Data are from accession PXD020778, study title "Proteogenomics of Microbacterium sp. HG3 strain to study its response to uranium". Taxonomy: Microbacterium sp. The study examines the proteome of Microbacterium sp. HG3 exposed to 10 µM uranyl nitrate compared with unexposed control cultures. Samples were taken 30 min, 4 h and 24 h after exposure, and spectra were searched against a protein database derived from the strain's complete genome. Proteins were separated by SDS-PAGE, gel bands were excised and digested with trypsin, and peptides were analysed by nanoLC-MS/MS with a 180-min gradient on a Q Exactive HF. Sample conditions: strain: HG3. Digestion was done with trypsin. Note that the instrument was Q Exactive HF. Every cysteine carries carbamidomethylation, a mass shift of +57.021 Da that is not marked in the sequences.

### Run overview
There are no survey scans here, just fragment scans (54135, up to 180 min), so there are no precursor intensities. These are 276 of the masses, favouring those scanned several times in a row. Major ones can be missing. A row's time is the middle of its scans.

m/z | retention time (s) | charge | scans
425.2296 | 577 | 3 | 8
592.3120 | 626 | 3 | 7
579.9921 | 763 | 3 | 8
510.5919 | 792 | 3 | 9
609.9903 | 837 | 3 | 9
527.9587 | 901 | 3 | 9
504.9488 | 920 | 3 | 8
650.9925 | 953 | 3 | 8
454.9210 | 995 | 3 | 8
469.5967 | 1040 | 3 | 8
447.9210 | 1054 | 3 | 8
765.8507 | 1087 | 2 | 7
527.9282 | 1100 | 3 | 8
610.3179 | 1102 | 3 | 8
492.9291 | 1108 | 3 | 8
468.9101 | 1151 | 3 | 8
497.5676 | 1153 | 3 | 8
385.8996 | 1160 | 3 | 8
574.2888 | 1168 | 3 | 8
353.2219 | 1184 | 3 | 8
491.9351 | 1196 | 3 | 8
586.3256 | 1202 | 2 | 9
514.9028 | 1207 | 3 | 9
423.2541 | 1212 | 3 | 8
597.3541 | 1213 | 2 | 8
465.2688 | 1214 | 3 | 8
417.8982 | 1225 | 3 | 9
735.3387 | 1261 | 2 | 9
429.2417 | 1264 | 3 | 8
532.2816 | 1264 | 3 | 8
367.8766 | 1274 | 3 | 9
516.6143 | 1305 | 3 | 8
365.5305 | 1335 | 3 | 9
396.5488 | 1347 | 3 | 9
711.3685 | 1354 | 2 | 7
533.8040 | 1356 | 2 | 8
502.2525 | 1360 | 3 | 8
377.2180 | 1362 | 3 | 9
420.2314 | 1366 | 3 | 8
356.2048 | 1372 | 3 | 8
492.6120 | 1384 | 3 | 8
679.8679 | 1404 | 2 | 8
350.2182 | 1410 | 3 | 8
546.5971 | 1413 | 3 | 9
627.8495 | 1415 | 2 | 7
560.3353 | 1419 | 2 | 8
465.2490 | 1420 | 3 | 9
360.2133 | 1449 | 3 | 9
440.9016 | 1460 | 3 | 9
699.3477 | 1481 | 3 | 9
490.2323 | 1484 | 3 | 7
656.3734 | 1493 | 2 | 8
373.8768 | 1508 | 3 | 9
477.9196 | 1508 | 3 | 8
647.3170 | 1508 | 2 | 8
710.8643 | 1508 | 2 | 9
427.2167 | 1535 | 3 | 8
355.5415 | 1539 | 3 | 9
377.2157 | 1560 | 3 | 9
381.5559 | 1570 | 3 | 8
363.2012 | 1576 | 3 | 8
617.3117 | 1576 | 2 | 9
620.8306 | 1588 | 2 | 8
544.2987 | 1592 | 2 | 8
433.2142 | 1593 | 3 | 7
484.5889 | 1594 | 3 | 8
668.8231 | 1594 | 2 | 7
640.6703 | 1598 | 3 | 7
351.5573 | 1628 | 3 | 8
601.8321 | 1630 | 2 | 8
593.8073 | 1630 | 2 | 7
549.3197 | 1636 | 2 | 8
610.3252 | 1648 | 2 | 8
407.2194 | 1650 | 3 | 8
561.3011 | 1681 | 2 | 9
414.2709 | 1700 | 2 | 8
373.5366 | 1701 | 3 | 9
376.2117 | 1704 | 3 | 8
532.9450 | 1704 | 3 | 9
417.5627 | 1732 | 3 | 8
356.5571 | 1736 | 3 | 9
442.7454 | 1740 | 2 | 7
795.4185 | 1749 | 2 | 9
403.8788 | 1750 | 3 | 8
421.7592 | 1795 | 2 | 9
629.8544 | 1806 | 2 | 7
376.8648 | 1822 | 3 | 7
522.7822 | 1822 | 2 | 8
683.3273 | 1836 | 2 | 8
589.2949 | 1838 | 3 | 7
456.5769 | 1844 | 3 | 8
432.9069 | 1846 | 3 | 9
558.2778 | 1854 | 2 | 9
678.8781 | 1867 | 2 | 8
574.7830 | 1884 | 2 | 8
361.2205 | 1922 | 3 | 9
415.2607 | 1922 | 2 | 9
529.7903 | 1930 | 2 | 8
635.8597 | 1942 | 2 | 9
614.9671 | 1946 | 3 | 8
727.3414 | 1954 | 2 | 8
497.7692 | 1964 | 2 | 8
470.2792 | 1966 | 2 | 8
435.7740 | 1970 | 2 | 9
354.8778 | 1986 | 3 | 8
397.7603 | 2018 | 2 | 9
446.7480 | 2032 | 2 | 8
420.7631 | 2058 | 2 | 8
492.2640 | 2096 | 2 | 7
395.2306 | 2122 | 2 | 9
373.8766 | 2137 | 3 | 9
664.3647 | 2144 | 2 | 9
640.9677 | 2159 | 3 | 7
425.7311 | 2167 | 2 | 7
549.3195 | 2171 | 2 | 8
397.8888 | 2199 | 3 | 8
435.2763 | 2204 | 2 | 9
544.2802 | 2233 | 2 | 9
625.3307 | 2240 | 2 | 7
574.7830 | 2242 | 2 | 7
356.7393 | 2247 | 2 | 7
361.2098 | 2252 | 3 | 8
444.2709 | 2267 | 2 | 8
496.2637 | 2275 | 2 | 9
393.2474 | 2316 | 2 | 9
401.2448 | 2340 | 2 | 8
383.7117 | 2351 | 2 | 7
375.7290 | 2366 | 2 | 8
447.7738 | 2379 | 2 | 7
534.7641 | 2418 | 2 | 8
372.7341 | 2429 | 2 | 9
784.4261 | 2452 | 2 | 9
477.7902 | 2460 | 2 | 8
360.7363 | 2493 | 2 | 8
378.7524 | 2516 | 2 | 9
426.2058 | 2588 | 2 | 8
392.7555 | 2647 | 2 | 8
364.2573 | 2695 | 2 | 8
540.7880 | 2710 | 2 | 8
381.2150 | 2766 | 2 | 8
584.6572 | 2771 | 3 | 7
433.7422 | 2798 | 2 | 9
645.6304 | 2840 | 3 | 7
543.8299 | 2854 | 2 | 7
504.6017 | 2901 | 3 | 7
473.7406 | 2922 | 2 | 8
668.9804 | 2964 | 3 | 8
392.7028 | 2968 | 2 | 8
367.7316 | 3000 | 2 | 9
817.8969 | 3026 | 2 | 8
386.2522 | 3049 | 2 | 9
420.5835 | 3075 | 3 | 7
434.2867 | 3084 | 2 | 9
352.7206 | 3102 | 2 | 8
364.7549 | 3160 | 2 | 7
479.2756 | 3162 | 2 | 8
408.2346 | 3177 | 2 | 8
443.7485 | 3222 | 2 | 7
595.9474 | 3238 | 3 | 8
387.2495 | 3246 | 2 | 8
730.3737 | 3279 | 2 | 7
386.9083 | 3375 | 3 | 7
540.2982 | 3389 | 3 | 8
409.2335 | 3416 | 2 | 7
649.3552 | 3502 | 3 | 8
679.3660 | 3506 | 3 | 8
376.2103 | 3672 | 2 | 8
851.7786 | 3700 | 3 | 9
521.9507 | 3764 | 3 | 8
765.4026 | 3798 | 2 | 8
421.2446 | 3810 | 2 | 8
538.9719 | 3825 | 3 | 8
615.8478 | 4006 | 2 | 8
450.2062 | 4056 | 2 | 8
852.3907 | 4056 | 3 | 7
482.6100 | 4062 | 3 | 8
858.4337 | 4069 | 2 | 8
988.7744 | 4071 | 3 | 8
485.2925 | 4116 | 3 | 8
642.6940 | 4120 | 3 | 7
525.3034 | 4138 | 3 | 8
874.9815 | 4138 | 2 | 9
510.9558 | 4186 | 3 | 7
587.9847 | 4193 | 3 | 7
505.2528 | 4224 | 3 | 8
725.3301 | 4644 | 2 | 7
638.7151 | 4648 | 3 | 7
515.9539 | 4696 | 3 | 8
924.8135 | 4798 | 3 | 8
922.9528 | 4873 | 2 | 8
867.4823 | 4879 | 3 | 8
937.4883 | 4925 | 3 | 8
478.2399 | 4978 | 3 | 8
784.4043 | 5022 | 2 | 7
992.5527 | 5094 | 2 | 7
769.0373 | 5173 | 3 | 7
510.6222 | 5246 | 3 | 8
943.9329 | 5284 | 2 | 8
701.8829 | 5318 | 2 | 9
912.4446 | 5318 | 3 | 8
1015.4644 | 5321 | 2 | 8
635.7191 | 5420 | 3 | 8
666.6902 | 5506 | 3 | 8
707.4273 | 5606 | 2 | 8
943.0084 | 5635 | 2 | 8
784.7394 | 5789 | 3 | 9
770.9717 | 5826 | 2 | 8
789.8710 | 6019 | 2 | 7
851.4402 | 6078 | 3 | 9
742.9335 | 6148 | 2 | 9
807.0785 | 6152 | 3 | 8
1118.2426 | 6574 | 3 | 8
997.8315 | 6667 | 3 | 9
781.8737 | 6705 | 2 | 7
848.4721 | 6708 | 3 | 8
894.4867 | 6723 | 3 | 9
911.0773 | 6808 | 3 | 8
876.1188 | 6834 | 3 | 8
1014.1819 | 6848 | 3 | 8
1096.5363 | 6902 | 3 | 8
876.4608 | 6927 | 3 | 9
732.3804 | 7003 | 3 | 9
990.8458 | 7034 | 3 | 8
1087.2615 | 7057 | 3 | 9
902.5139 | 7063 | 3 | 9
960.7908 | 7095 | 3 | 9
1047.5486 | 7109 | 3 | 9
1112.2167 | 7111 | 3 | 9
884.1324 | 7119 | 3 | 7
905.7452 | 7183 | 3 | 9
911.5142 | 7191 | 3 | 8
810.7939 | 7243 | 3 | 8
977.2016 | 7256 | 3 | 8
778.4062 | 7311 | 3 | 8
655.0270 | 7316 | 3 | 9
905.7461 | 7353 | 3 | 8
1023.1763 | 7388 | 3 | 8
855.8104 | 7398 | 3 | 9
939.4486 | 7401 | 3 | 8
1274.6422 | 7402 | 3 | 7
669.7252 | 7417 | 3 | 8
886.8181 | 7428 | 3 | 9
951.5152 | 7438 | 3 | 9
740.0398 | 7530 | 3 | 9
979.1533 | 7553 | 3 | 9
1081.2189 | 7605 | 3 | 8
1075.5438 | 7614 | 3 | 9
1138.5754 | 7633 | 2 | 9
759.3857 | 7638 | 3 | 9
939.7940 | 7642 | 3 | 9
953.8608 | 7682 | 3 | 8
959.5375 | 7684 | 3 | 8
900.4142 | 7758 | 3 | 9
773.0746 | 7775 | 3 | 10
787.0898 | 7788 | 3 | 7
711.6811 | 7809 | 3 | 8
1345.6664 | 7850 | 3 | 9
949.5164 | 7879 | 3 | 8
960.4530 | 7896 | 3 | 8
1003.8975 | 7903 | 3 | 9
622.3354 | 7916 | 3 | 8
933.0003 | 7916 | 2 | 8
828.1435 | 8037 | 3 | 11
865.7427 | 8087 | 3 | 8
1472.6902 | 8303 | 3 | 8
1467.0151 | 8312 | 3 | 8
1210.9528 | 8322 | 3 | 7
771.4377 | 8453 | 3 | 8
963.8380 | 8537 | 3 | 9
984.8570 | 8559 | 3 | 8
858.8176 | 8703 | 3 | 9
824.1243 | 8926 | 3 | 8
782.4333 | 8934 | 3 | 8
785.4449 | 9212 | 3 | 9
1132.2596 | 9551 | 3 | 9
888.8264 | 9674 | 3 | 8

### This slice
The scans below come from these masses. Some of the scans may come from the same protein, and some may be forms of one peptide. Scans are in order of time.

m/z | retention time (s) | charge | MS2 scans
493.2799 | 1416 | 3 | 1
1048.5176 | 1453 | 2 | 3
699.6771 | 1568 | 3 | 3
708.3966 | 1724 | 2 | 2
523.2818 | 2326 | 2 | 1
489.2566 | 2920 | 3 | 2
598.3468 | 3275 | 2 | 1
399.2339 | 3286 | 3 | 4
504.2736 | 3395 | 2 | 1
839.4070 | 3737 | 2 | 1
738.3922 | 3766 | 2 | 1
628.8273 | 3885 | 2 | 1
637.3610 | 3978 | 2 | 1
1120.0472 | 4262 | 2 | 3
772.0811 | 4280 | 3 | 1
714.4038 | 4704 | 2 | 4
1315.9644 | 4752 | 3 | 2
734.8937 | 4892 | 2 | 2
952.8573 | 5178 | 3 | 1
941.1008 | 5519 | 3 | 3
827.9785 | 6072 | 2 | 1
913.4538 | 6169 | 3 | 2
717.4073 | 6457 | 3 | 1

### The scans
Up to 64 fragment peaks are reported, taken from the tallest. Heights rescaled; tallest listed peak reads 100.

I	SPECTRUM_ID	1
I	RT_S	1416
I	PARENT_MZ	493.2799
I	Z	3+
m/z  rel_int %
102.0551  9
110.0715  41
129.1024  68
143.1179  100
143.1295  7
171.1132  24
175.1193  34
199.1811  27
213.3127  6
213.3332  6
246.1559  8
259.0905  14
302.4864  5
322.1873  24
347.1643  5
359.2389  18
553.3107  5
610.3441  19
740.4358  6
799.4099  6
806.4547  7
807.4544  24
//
Ions assigned: 102.06 -> imm(E) | 110.07 -> imm(H) | 175.12 -> y1 | 199.18 -> a2 | 246.16 -> y2 | 322.19 -> int HIA | 359.24 -> y3 | 553.31 -> y5 | 610.34 -> y6 | 740.44 -> b6
What it could be:
  LLDRLEQGGHIAR | 99%

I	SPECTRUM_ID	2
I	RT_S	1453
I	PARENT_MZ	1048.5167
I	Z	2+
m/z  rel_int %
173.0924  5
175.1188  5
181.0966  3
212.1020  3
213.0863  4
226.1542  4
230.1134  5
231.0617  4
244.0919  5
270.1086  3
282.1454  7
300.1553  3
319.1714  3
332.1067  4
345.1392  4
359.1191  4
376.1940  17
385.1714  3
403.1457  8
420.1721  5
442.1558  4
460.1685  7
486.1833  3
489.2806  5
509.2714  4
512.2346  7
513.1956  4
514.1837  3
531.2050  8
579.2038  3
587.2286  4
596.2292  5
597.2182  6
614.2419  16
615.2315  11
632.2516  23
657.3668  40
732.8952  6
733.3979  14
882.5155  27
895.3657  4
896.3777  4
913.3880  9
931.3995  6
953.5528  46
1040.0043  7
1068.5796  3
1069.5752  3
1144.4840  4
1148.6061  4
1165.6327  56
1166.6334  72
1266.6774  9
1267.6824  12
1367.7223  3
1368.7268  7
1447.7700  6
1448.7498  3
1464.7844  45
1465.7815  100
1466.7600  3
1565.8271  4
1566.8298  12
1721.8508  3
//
Ions assigned: 173.09 -> b2 | 175.12 -> y1 | 212.10 -> int QT-H2O | 213.09 -> int PD | 226.15 -> int PK | 230.11 -> int QT | 231.06 -> int DD | 244.09 -> int DQ | 270.11 -> b3-H2O | 282.15 -> int TPT-H2O | 300.16 -> int TPT | 319.17 -> y3 | 332.11 -> int TDD | 345.14 -> int DQT | 359.12 -> int DDQ | 376.19 -> y4 | 385.17 -> int TPDA | 403.15 -> b4 | 460.17 -> int TDDQ | 489.28 -> y5 | 509.27 -> int PDAPK | 512.23 -> int PTTPD | 513.20 -> b5-H2O | 531.21 -> b5 | 614.24 -> b6-H2O | 615.23 -> b6-NH3 | 632.25 -> b6 | 657.37 -> y7 | 732.90 -> y15^2 | 882.52 -> y9 | 913.39 -> b9-H2O | 931.40 -> b9 | 953.55 -> y10 | 1040.00 -> precursor-NH3^2 | 1068.58 -> y11 | 1069.58 -> y11 M+1 | 1148.61 -> y12-NH3 | 1165.63 -> y12 | 1166.63 -> y12 M+1 | 1266.68 -> y13 | 1267.68 -> y13 M+1 | 1367.72 -> y14 | 1464.78 -> y15 | 1565.83 -> y16
What it could be:
  ATDDQTPTTPDAPKPALGGSR | 99%

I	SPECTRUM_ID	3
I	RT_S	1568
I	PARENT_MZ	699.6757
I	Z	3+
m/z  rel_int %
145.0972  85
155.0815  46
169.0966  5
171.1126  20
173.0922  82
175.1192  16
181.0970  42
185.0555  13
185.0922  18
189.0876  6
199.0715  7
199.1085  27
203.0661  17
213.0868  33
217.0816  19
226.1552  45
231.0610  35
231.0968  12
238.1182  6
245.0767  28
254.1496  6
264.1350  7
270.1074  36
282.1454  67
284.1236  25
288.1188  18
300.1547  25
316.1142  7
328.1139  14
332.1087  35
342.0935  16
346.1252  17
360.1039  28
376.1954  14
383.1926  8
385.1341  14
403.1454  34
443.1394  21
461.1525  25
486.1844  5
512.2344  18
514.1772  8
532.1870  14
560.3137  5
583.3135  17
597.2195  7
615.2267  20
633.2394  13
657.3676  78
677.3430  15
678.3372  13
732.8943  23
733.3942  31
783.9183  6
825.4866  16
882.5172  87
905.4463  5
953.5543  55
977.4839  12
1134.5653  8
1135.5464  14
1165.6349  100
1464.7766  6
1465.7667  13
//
Relative to scan 2, this peptide measures about 0.99 Da heavier. The peaks in common include that scan's y1, y4, y7, y9, y10, y12, y15 and y15^2. Moved by the same mass: that scan's b5 to 532.19, b6 to 633.24.
Ions assigned: 145.10 -> a2 | 155.08 -> b2-H2O | 169.10 -> int AP | 171.11 -> int LG | 173.09 -> b2 | 175.12 -> y1 | 181.10 -> int TP-H2O | 185.09 -> int PD-CO | 189.09 -> int TD-CO | 199.07 -> int TD-H2O | 199.11 -> int TP | 203.07 -> int DD-CO | 213.09 -> int PD | 217.08 -> int TD | 226.16 -> int PK | 231.06 -> int DD | 231.10 -> int Q(+0.98)T | 245.08 -> int DQ(+0.98) | 270.11 -> b3-H2O | 282.15 -> int TPT-H2O | 284.12 -> int PDA | 288.12 -> b3 | 300.15 -> int TPT | 328.11 -> int DQ(+0.98)T-H2O | 332.11 -> int TDD | 346.13 -> int DQ(+0.98)T | 360.10 -> int DDQ(+0.98) | 376.20 -> y4 | 385.13 -> b4-H2O | 403.15 -> b4 | 461.15 -> int TDDQ(+0.98) | 512.23 -> int PTTPD | 514.18 -> b5-H2O | 532.19 -> b5 | 560.31 -> y6 | 583.31 -> y12^2 | 615.23 -> b6-H2O | 633.24 -> b6 | 657.37 -> y7 | 732.89 -> y15^2 | 733.39 -> y15^2 M+1 | 882.52 -> y9 | 905.45 -> y18^2 | 953.55 -> y10 | 1165.63 -> y12 | 1464.78 -> y15
What it could be:
  ATDDQ(+0.98)TPTTPDAPKPALGGSR | 98%

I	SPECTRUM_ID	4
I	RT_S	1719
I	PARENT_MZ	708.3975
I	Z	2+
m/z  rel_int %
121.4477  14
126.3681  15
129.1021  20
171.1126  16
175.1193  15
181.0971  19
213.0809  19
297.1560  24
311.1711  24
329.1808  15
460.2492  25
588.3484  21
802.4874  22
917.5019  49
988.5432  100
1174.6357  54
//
Ions assigned: 171.11 -> int VA | 175.12 -> y1 | 311.17 -> b4-H2O | 329.18 -> b4 | 460.25 -> y4 | 588.35 -> y5 | 802.49 -> y7 | 917.50 -> y8 | 988.54 -> y9 | 1174.64 -> y11
What it could be:
  GAISVADTIKPTSR | 99%
From: Cation-transporting P-type ATPase B (F6W70_17550, A0AAD3X007, Microbacterium maritypicum)

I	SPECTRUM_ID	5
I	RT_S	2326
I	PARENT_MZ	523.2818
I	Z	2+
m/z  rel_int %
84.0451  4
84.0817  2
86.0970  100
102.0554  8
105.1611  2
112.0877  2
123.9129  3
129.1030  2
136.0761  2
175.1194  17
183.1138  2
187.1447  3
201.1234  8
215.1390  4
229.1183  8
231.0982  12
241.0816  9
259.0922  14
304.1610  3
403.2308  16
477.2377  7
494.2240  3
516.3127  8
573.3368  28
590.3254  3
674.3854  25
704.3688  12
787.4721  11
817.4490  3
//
Ions assigned: 84.05 -> imm(E-H2O) | 86.10 -> imm(L/I) | 102.06 -> a1 | 112.09 -> imm(R-NH3) | 175.12 -> y1 | 187.14 -> int LT-CO | 201.12 -> int VE-CO | 215.14 -> int LT | 229.12 -> int VE | 231.10 -> a2 | 241.08 -> b2-H2O | 259.09 -> b2 | 304.16 -> y2 | 403.23 -> y3 | 516.31 -> y4 | 573.34 -> y5 | 674.39 -> y6 | 787.47 -> y7
What it could be:
  EELTGIVER | 99%

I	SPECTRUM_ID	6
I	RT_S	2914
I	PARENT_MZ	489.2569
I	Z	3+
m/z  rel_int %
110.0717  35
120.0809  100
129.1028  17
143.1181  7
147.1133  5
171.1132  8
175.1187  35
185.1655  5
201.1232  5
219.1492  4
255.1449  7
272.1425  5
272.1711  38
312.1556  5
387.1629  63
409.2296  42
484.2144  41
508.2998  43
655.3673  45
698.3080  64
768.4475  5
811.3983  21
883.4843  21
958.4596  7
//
Ions assigned: 110.07 -> imm(H) | 120.08 -> imm(F) | 175.12 -> y1 | 255.14 -> y2-NH3 | 272.17 -> y2 | 312.16 -> int DPV | 387.16 -> b3 | 409.23 -> y3 | 484.21 -> b4 | 508.30 -> y4 | 655.37 -> y5 | 698.31 -> b6 | 768.45 -> y6 | 811.40 -> b7 | 883.48 -> y7 | 958.46 -> b8
What it could be:
  RDDPVDLFVHPR | 99%
From: DUF58 domain-containing protein (F6W70_12115, A0AAD3ZY18, Microbacterium maritypicum)

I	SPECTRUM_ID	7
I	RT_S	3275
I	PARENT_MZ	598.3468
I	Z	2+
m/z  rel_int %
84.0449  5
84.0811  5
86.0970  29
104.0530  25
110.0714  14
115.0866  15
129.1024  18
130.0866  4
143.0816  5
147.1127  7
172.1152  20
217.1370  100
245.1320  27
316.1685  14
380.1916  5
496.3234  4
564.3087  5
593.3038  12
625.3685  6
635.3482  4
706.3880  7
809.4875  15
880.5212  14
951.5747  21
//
Ions assigned: 84.04 -> imm(E-H2O) | 84.08 -> imm(K-NH3) | 86.10 -> imm(L/I) | 104.05 -> imm(M) | 110.07 -> imm(H) | 115.09 -> int AA-CO | 129.10 -> y1-H2O | 130.09 -> y1-NH3 | 143.08 -> int AA | 147.11 -> y1 | 217.14 -> a2 | 245.13 -> b2 | 316.17 -> b3 | 380.19 -> int LEH | 496.32 -> y4 | 625.37 -> y5 | 809.49 -> y7 | 880.52 -> y8
What it could be:
  MLAAALEHIVK | 99%
From: RNA-binding protein (NMQ05_09680, A0ACD4B1L2, Microbacterium maritypicum)

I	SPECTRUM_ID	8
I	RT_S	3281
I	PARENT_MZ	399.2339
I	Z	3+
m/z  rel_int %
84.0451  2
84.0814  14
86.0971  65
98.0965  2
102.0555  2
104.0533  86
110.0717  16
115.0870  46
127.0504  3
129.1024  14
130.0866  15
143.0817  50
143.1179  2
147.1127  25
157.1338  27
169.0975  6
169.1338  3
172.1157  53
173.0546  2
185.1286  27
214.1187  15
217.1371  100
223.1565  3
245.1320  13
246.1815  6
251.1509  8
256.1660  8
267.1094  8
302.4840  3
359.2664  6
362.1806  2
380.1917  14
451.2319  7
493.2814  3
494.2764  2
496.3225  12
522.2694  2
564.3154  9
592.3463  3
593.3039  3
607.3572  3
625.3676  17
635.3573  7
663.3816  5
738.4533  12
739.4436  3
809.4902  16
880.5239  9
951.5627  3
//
Same neutral mass as scan 7, in a different charge state and at about the same time. The peaks in common include that scan's b2, y1, y4, y5, y7 and y8.
Ions assigned: 84.05 -> imm(E-H2O) | 84.08 -> imm(K-NH3) | 86.10 -> imm(L/I) | 102.06 -> imm(E) | 104.05 -> imm(M) | 110.07 -> imm(H) | 115.09 -> int AA-CO | 129.10 -> y1-H2O | 130.09 -> y1-NH3 | 143.08 -> int AA | 147.11 -> y1 | 157.13 -> int LA-CO | 185.13 -> int LA | 214.12 -> int AAA | 217.14 -> a2 | 223.16 -> int HI-CO | 245.13 -> b2 | 246.18 -> y2 | 251.15 -> int HI | 256.17 -> int LAA | 267.11 -> int EH | 359.27 -> y3 | 362.18 -> int LEH-H2O | 380.19 -> int LEH | 451.23 -> int ALEH | 496.32 -> y4 | 607.36 -> y5-H2O | 625.37 -> y5 | 738.45 -> y6 | 809.49 -> y7 | 880.52 -> y8 | 951.56 -> y9
What it could be:
  MLAAALEHIVK | 99%
From: RNA-binding protein (NMQ05_09680, A0ACD4B1L2, Microbacterium maritypicum)

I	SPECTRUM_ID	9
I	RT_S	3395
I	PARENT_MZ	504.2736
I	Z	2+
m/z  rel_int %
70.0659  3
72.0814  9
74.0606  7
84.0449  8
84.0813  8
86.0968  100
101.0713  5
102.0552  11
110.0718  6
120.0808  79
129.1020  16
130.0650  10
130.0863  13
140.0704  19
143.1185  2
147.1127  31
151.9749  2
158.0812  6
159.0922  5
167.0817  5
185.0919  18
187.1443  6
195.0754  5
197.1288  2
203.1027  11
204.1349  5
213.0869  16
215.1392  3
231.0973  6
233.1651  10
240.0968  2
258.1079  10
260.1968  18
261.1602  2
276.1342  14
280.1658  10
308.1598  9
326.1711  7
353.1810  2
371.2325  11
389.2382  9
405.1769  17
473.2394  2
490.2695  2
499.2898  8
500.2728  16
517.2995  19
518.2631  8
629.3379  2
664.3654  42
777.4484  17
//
Ions assigned: 74.06 -> imm(T) | 84.04 -> imm(E-H2O) | 84.08 -> imm(K-NH3) | 86.10 -> imm(L/I) | 101.07 -> imm(Q) | 102.06 -> a1 | 120.08 -> imm(F) | 129.10 -> y1-H2O | 130.09 -> y1-NH3 | 147.11 -> y1 | 187.14 -> int TL-CO | 197.13 -> int TL-H2O | 203.10 -> a2 | 213.09 -> b2-H2O | 215.14 -> int TL | 231.10 -> b2 | 233.17 -> int LF-CO | 240.10 -> int QE-H2O | 258.11 -> int QE | 260.20 -> y2 | 261.16 -> int LF | 276.13 -> int FQ | 326.17 -> b3-H2O | 371.23 -> y3-H2O | 389.24 -> y3 | 405.18 -> int FQE | 473.24 -> b4-H2O | 490.27 -> int TLFQ | 499.29 -> y4-H2O | 500.27 -> y4-NH3 | 517.30 -> y4 | 518.26 -> int LFQE | 664.37 -> y5 | 777.45 -> y6
What it could be:
  ETLFQEIK | 99%

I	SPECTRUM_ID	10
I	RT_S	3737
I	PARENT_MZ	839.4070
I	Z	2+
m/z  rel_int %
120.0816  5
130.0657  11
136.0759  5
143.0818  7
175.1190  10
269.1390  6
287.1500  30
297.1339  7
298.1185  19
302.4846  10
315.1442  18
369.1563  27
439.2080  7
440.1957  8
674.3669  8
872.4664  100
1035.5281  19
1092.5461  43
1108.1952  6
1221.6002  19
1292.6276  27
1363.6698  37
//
Ions assigned: 136.08 -> imm(Y) | 143.08 -> int AA | 175.12 -> y1 | 287.15 -> a2 | 297.13 -> b2-H2O | 298.12 -> b2-NH3 | 315.14 -> b2 | 369.16 -> b3-NH3 | 439.21 -> b4-H2O | 440.20 -> b4-NH3 | 674.37 -> y6 | 872.47 -> y8 | 1035.53 -> y9 | 1092.55 -> y10 | 1221.60 -> y11 | 1292.63 -> y12 | 1363.67 -> y13
What it could be:
  QWAAEGYPTPTVAMR | 99%

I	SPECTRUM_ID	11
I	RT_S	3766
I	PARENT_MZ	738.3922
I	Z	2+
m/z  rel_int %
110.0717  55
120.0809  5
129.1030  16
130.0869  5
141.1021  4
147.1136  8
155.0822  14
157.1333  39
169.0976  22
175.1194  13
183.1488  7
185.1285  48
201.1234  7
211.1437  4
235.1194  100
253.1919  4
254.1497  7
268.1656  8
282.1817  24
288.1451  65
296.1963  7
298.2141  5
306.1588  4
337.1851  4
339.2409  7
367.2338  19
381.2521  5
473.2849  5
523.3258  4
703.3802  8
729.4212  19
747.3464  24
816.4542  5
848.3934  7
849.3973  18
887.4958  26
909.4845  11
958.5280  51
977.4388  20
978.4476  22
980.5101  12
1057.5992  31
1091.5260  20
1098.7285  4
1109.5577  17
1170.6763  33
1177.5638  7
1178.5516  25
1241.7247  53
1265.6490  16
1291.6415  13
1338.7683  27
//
Ions assigned: 120.08 -> imm(F) | 129.10 -> y1-H2O | 130.09 -> y1-NH3 | 147.11 -> y1 | 183.15 -> a2 | 211.14 -> b2 | 268.17 -> b3 | 339.24 -> a4 | 367.23 -> b4 | 909.48 -> y8 | 980.51 -> y9 | 1091.53 -> y10-H2O | 1109.56 -> y10 | 1265.65 -> y12
What it could be:
  LPGVEATVNFATEK | 90%
From: Cation-transporting P-type ATPase B (F6W70_17550, A0AAD3X007, Microbacterium maritypicum)
Another precursor seems to contribute: AILSLETPESMQR (2+, m/z 737.89): 175.12 -> y1 | 185.13 -> b2 | 298.21 -> b3 | 747.35 -> y6 | 848.39 -> y7 | 977.44 -> y8 | 1177.56 -> y10

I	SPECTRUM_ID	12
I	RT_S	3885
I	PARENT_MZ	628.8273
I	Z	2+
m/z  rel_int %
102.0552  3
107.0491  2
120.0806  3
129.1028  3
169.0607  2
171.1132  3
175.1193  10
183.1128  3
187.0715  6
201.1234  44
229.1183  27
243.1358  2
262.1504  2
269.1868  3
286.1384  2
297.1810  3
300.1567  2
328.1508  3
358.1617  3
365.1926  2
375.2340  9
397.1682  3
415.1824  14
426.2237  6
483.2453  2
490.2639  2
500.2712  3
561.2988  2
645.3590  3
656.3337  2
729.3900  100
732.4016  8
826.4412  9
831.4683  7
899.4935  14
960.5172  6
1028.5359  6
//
Ions assigned: 102.06 -> imm(E) | 169.06 -> int EG-H2O | 171.11 -> int GL | 175.12 -> y1 | 187.07 -> int EG | 201.12 -> a2 | 229.12 -> b2 | 243.14 -> int LE | 262.15 -> y2 | 300.16 -> int LEG | 358.16 -> b3 | 375.23 -> y3 | 397.17 -> b4-H2O | 415.18 -> b4 | 490.26 -> y4 | 561.30 -> y5 | 729.39 -> y7 | 899.49 -> y9 | 1028.54 -> y10
What it could be:
  DLEGLPAADLSR | 99%
From: DUF58 domain-containing protein (F6W70_12115, A0AAD3ZY18, Microbacterium maritypicum)

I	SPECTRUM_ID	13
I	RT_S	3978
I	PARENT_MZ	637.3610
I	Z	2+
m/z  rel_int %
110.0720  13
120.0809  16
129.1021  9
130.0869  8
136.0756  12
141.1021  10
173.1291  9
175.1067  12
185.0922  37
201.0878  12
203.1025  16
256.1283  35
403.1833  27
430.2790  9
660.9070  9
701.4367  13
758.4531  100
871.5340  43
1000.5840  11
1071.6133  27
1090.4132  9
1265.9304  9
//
Ions assigned: 175.11 -> a2 | 185.09 -> b2-H2O | 201.09 -> int AE | 203.10 -> b2 | 256.13 -> b3-H2O | 403.18 -> b4 | 430.28 -> y4 | 701.44 -> y7 | 758.45 -> y8 | 871.53 -> y9 | 1000.58 -> y10 | 1071.61 -> y11
What it could be:
  TTAEIGSAIAARL | 99%

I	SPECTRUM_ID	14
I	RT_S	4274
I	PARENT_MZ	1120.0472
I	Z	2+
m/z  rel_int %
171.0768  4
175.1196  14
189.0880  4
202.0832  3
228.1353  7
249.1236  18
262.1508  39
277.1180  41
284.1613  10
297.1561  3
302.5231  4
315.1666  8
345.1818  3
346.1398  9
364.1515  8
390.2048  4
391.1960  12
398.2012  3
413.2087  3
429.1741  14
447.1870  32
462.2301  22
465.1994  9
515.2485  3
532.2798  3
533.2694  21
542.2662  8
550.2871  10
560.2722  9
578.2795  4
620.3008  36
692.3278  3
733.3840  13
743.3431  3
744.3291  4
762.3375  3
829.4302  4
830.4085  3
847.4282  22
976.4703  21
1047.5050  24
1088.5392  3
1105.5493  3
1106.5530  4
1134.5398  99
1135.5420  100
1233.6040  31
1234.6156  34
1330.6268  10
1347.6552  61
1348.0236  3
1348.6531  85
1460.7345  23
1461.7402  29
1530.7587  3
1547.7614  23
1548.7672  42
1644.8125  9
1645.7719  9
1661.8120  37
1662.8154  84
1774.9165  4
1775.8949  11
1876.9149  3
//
Ions assigned: 171.08 -> int ST-H2O | 175.12 -> y1 | 189.09 -> int ST | 202.08 -> int NS | 228.14 -> int IN | 249.12 -> a2 | 262.15 -> y2 | 277.12 -> b2 | 297.16 -> int INS-H2O | 315.17 -> int INS | 346.14 -> b3-H2O | 364.15 -> b3 | 391.20 -> y3 | 447.19 -> b4-H2O | 462.23 -> y4 | 465.20 -> b4 | 533.27 -> y5 | 550.29 -> a5 | 560.27 -> b5-H2O | 578.28 -> b5 | 620.30 -> y6 | 692.33 -> b6 | 733.38 -> y7 | 762.34 -> b7-NH3 | 830.41 -> y8-NH3 | 847.43 -> y8 | 976.47 -> y9 | 1047.51 -> y10 | 1088.54 -> b10-NH3 | 1105.55 -> b10 | 1134.54 -> y11 | 1135.54 -> y11 M+1 | 1233.60 -> y12 | 1234.62 -> y12 M+1 | 1330.63 -> y13-NH3 | 1347.66 -> y13 | 1348.65 -> y13 M+1 | 1460.73 -> y14 | 1461.74 -> y14 M+1 | 1530.76 -> y15-NH3 | 1547.76 -> y15 | 1548.77 -> y15 M+1 | 1661.81 -> y16 | 1774.92 -> y17
What it could be:
  FESTINSLNVSAENLSAAESR | 99%

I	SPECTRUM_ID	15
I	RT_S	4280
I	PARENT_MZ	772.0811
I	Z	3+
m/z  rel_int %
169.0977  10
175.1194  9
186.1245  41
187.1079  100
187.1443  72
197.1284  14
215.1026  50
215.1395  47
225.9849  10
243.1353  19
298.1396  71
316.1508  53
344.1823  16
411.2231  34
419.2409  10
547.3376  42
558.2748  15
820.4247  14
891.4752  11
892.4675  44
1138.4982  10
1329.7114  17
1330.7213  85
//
Ions assigned: 175.12 -> y1 | 186.12 -> int GK | 187.11 -> a2 | 187.14 -> int TI-CO | 197.13 -> int TI-H2O | 215.10 -> b2 | 215.14 -> int TI | 243.14 -> int IE | 298.14 -> b3-H2O | 316.15 -> b3 | 344.18 -> int TIE | 411.22 -> b4-H2O | 419.24 -> y3 | 547.34 -> y4 | 558.27 -> b5 | 820.42 -> y7 | 891.48 -> y8 | 1329.71 -> y12
What it could be:
  DVTIEIEGKPDLLASADKPFR | 90%

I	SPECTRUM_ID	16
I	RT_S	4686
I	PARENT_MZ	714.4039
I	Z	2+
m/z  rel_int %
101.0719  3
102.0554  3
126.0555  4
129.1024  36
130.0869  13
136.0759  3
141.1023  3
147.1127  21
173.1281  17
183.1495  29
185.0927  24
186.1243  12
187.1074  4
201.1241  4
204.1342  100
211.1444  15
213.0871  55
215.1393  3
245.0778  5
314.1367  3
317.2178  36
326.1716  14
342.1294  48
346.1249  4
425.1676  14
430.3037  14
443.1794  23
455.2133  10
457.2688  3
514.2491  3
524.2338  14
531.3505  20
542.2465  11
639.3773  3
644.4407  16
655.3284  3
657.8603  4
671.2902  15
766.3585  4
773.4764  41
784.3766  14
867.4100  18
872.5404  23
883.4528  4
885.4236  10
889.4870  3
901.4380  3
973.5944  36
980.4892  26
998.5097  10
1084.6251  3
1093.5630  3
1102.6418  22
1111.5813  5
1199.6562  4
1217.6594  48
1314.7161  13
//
Ions assigned: 102.06 -> imm(E) | 129.10 -> y1-H2O | 130.09 -> y1-NH3 | 147.11 -> y1 | 173.13 -> int TV-CO | 183.15 -> a2 | 185.09 -> int PD-CO | 186.12 -> y2-H2O | 187.11 -> y2-NH3 | 201.12 -> int TV | 204.13 -> y2 | 211.14 -> b2 | 213.09 -> int PD | 215.14 -> int LT | 245.08 -> int DE | 317.22 -> y3 | 326.17 -> b3 | 342.13 -> int PDE | 346.12 -> int DET | 430.30 -> y4 | 443.18 -> int PDET | 455.21 -> b4 | 457.27 -> int ELTL | 531.35 -> y5 | 542.25 -> int PDETV | 644.44 -> y6 | 655.33 -> b6 | 657.86 -> y12^2 | 671.29 -> int PDETVE | 766.36 -> b7-H2O | 773.48 -> y7 | 784.38 -> b7 | 872.54 -> y8 | 973.59 -> y9 | 980.49 -> b9-H2O | 998.51 -> b9 | 1084.63 -> y10-H2O | 1102.64 -> y10 | 1111.58 -> b10 | 1199.66 -> y11-H2O | 1217.66 -> y11 | 1314.72 -> y12
What it could be:
  IPDETVELTLIGK | 99%

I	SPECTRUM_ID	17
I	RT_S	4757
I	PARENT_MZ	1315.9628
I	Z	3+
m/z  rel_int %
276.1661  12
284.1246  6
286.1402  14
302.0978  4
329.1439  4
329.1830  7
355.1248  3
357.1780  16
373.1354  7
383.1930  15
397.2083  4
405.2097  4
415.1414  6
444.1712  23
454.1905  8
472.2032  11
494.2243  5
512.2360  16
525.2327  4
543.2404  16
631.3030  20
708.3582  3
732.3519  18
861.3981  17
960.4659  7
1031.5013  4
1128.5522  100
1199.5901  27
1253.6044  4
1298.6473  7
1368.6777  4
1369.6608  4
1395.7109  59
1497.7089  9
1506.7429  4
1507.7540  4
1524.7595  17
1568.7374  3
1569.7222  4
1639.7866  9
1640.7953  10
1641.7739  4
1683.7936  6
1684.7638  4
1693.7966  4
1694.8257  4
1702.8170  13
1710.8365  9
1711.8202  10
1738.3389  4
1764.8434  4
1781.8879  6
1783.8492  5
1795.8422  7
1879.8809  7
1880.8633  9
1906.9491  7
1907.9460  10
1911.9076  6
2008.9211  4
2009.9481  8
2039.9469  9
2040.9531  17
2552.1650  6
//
Ions assigned: 276.17 -> y2 | 284.12 -> int DAP | 286.14 -> int AVD | 329.18 -> a4 | 357.18 -> b4 | 383.19 -> int VDAP | 397.21 -> int EPVA | 405.21 -> y3 | 454.19 -> b5-H2O | 472.20 -> b5 | 512.24 -> int PVADE | 525.23 -> b6-H2O | 543.24 -> b6 | 631.30 -> y5 | 732.35 -> y6 | 861.40 -> y7 | 960.47 -> y8 | 1031.50 -> y9 | 1128.55 -> y10 | 1199.59 -> y11 | 1298.65 -> y12 | 1395.71 -> y13 | 1506.74 -> y14-H2O | 1507.75 -> y14-H2O M+1 | 1524.76 -> y14 | 1639.79 -> y15 | 1640.80 -> y15 M+1 | 1693.80 -> y16-NH3 | 1710.84 -> y16 | 1764.84 -> b17-NH3 | 1906.95 -> y18 | 1907.95 -> y18 M+1 | 2039.95 -> b19 | 2040.95 -> b19 M+1
What it could be:
  DAAVDAPSDDIVEERVVEEPVADEPVAPAVETPEETR | 98%

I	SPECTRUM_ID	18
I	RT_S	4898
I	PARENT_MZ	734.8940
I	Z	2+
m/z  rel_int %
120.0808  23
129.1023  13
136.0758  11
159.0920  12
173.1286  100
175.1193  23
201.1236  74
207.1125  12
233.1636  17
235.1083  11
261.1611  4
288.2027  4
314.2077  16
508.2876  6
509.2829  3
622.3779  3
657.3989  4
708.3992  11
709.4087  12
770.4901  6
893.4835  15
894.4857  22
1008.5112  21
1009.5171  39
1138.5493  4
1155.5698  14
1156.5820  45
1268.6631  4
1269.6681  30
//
Ions assigned: 120.08 -> imm(F) | 136.08 -> imm(Y) | 173.13 -> a2 | 175.12 -> y1 | 201.12 -> b2 | 233.16 -> int LF-CO | 261.16 -> int LF | 288.20 -> y2 | 314.21 -> b3 | 508.29 -> y4 | 708.40 -> y6 | 893.48 -> y8 | 1008.51 -> y9 | 1138.55 -> y10-NH3 | 1155.57 -> y10 | 1268.66 -> y11
What it could be:
  TVLFDGQSLGYLR | 99%
From: DUF58 domain-containing protein (F6W70_12115, A0AAD3ZY18, Microbacterium maritypicum)

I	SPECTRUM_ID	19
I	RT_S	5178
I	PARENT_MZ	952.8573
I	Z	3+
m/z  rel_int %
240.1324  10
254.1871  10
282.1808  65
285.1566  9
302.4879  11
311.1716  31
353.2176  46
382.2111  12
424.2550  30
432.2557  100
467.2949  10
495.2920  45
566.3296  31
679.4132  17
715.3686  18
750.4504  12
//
Ions assigned: 254.19 -> a3 | 282.18 -> b3 | 285.16 -> int AAAA | 353.22 -> b4 | 424.26 -> b5 | 432.26 -> y4 | 467.29 -> a6 | 495.29 -> b6 | 566.33 -> b7 | 679.41 -> b8 | 715.37 -> y7 | 750.45 -> b9
What it could be:
  PAIAAAALALQGEAPGRIELVEPADGTVR | 90%

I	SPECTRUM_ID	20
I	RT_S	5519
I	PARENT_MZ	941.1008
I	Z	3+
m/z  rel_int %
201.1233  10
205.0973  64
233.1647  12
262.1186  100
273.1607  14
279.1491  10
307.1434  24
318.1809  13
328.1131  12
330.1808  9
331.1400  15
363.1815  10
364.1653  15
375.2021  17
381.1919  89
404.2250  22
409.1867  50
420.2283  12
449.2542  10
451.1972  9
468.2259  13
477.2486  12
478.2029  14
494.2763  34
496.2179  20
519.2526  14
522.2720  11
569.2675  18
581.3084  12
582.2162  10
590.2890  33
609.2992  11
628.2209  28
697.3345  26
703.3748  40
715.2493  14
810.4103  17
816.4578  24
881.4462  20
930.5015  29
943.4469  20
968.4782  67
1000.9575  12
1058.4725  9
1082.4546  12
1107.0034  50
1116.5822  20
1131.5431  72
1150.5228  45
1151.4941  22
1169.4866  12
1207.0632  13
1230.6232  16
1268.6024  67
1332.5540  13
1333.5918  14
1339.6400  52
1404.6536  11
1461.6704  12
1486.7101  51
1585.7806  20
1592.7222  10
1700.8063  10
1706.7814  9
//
Ions assigned: 201.12 -> int IS | 205.10 -> b2 | 262.12 -> b3 | 318.18 -> int GFI | 328.11 -> int PDD | 381.19 -> a4 | 409.19 -> b4 | 494.28 -> a5 | 522.27 -> b5 | 569.27 -> y5 | 581.31 -> a6 | 609.30 -> b6 | 810.41 -> y7 | 881.45 -> y8 | 943.45 -> y18^2 | 968.48 -> y9 | 1000.96 -> y19^2 | 1058.47 -> y20^2 | 1107.00 -> y21^2 | 1131.54 -> y10 | 1150.52 -> y22^2 | 1207.06 -> y23^2 | 1268.60 -> y11 | 1339.64 -> y12 | 1486.71 -> y13 | 1585.78 -> y14 | 1700.81 -> y15
What it could be:
  GFGFISPDDGGADVFAHYSAIQSSGYR | 99%
From: Cold-shock protein (NMQ05_00255, A0ACD4B6E2, Microbacterium maritypicum)
Another precursor seems to contribute: YDDYNGPRPALAAGMNWNLLADASAR (3+, m/z 941.45): 404.23 -> y4 | 519.25 -> y5 | 590.29 -> y6 | 703.37 -> y7 | 816.46 -> y8 | 930.50 -> y9 | 1116.58 -> y10 | 1230.62 -> y11 | 1404.65 -> b13 | 1461.67 -> b14 | 1592.72 -> b15

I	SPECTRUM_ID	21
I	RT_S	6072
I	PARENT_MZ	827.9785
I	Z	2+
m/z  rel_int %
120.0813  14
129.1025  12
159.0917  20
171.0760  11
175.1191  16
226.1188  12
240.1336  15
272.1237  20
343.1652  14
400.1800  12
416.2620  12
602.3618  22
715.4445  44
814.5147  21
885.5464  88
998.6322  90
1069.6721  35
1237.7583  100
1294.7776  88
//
Ions assigned: 171.08 -> b2-H2O | 175.12 -> y1 | 226.12 -> int AGP | 240.13 -> int PAA | 272.12 -> b3-H2O | 343.17 -> b4-H2O | 400.18 -> b5-H2O | 416.26 -> y4 | 602.36 -> y6 | 715.44 -> y7 | 814.51 -> y8 | 885.55 -> y9 | 998.63 -> y10 | 1069.67 -> y11 | 1237.76 -> y13 | 1294.78 -> y14
What it could be:
  TSTAGPAAIAVLSVALGR | 99%
From: Ribosomal RNA small subunit methyltransferase E (F6W70_09570, A0AAD3X559, Microbacterium maritypicum)

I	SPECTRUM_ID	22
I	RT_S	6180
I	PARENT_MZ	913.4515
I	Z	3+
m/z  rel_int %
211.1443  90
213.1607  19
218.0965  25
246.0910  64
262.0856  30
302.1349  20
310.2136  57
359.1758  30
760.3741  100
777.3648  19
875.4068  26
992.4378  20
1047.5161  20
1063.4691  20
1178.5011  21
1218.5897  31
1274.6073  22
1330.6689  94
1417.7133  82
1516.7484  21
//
Ions assigned: -
What it could be: no peptide assigned

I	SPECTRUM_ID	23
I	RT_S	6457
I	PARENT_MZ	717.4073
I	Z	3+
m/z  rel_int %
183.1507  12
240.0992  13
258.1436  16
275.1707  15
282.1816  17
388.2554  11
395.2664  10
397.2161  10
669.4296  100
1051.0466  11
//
Ions assigned: 258.14 -> a3 | 275.17 -> y2 | 282.18 -> int PLA | 388.26 -> y3 | 395.27 -> int IPLA | 669.43 -> y6
What it could be:
  IGDADVVTVGALEQIPLALQK | 60%
From: DUF58 domain-containing protein (F6W70_12115, A0AAD3ZY18, Microbacterium maritypicum), if the peptide is right

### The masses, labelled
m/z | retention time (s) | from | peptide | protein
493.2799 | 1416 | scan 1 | LLDRLEQGGHIAR | -
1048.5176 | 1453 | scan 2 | ATDDQTPTTPDAPKPALGGSR | -
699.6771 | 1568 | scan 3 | ATDDQ(+0.98)TPTTPDAPKPALGGSR | -
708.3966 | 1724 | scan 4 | GAISVADTIKPTSR | Cation-transporting P-type ATPase B (A0AAD3X007)
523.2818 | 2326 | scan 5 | EELTGIVER | -
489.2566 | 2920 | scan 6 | RDDPVDLFVHPR | DUF58 domain-containing protein (A0AAD3ZY18)
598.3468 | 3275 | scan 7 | MLAAALEHIVK | RNA-binding protein (A0ACD4B1L2)
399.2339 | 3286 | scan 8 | MLAAALEHIVK | RNA-binding protein (A0ACD4B1L2)
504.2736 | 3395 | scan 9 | ETLFQEIK | -
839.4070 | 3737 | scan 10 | QWAAEGYPTPTVAMR | -
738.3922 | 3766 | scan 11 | LPGVEATVNFATEK | Cation-transporting P-type ATPase B (A0AAD3X007)
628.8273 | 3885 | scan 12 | DLEGLPAADLSR | DUF58 domain-containing protein (A0AAD3ZY18)
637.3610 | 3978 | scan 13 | TTAEIGSAIAARL | -
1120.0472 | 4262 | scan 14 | FESTINSLNVSAENLSAAESR | -
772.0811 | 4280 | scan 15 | DVTIEIEGKPDLLASADKPFR | -
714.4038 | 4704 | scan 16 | IPDETVELTLIGK | -
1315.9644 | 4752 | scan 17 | DAAVDAPSDDIVEERVVEEPVADEPVAPAVETPEETR | -
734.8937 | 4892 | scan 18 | TVLFDGQSLGYLR | DUF58 domain-containing protein (A0AAD3ZY18)
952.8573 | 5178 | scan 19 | PAIAAAALALQGEAPGRIELVEPADGTVR | -
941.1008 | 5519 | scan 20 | GFGFISPDDGGADVFAHYSAIQSSGYR | Cold-shock protein (A0ACD4B6E2)
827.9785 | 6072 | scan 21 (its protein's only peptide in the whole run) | TSTAGPAAIAVLSVALGR | Ribosomal RNA small subunit methyltransferase E (A0AAD3X559) (rests on one peptide)
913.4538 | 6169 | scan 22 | unknown | -
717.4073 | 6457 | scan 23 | IGDADVVTVGALEQIPLALQK (uncertain) | DUF58 domain-containing protein (A0AAD3ZY18), if the peptide is right

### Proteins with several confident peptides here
- Scans 4 and 11: 2 peptides of Cation-transporting P-type ATPase B (F6W70_17550, A0AAD3X007, Microbacterium maritypicum). These scans cover residues 29-42 and 557-570 of its 759 residues.
- Scans 6, 12 and 18: 3 peptides of DUF58 domain-containing protein (F6W70_12115, A0AAD3ZY18, Microbacterium maritypicum). These scans cover residues 185-221 of its 420 residues. Scan 23 may belong here too.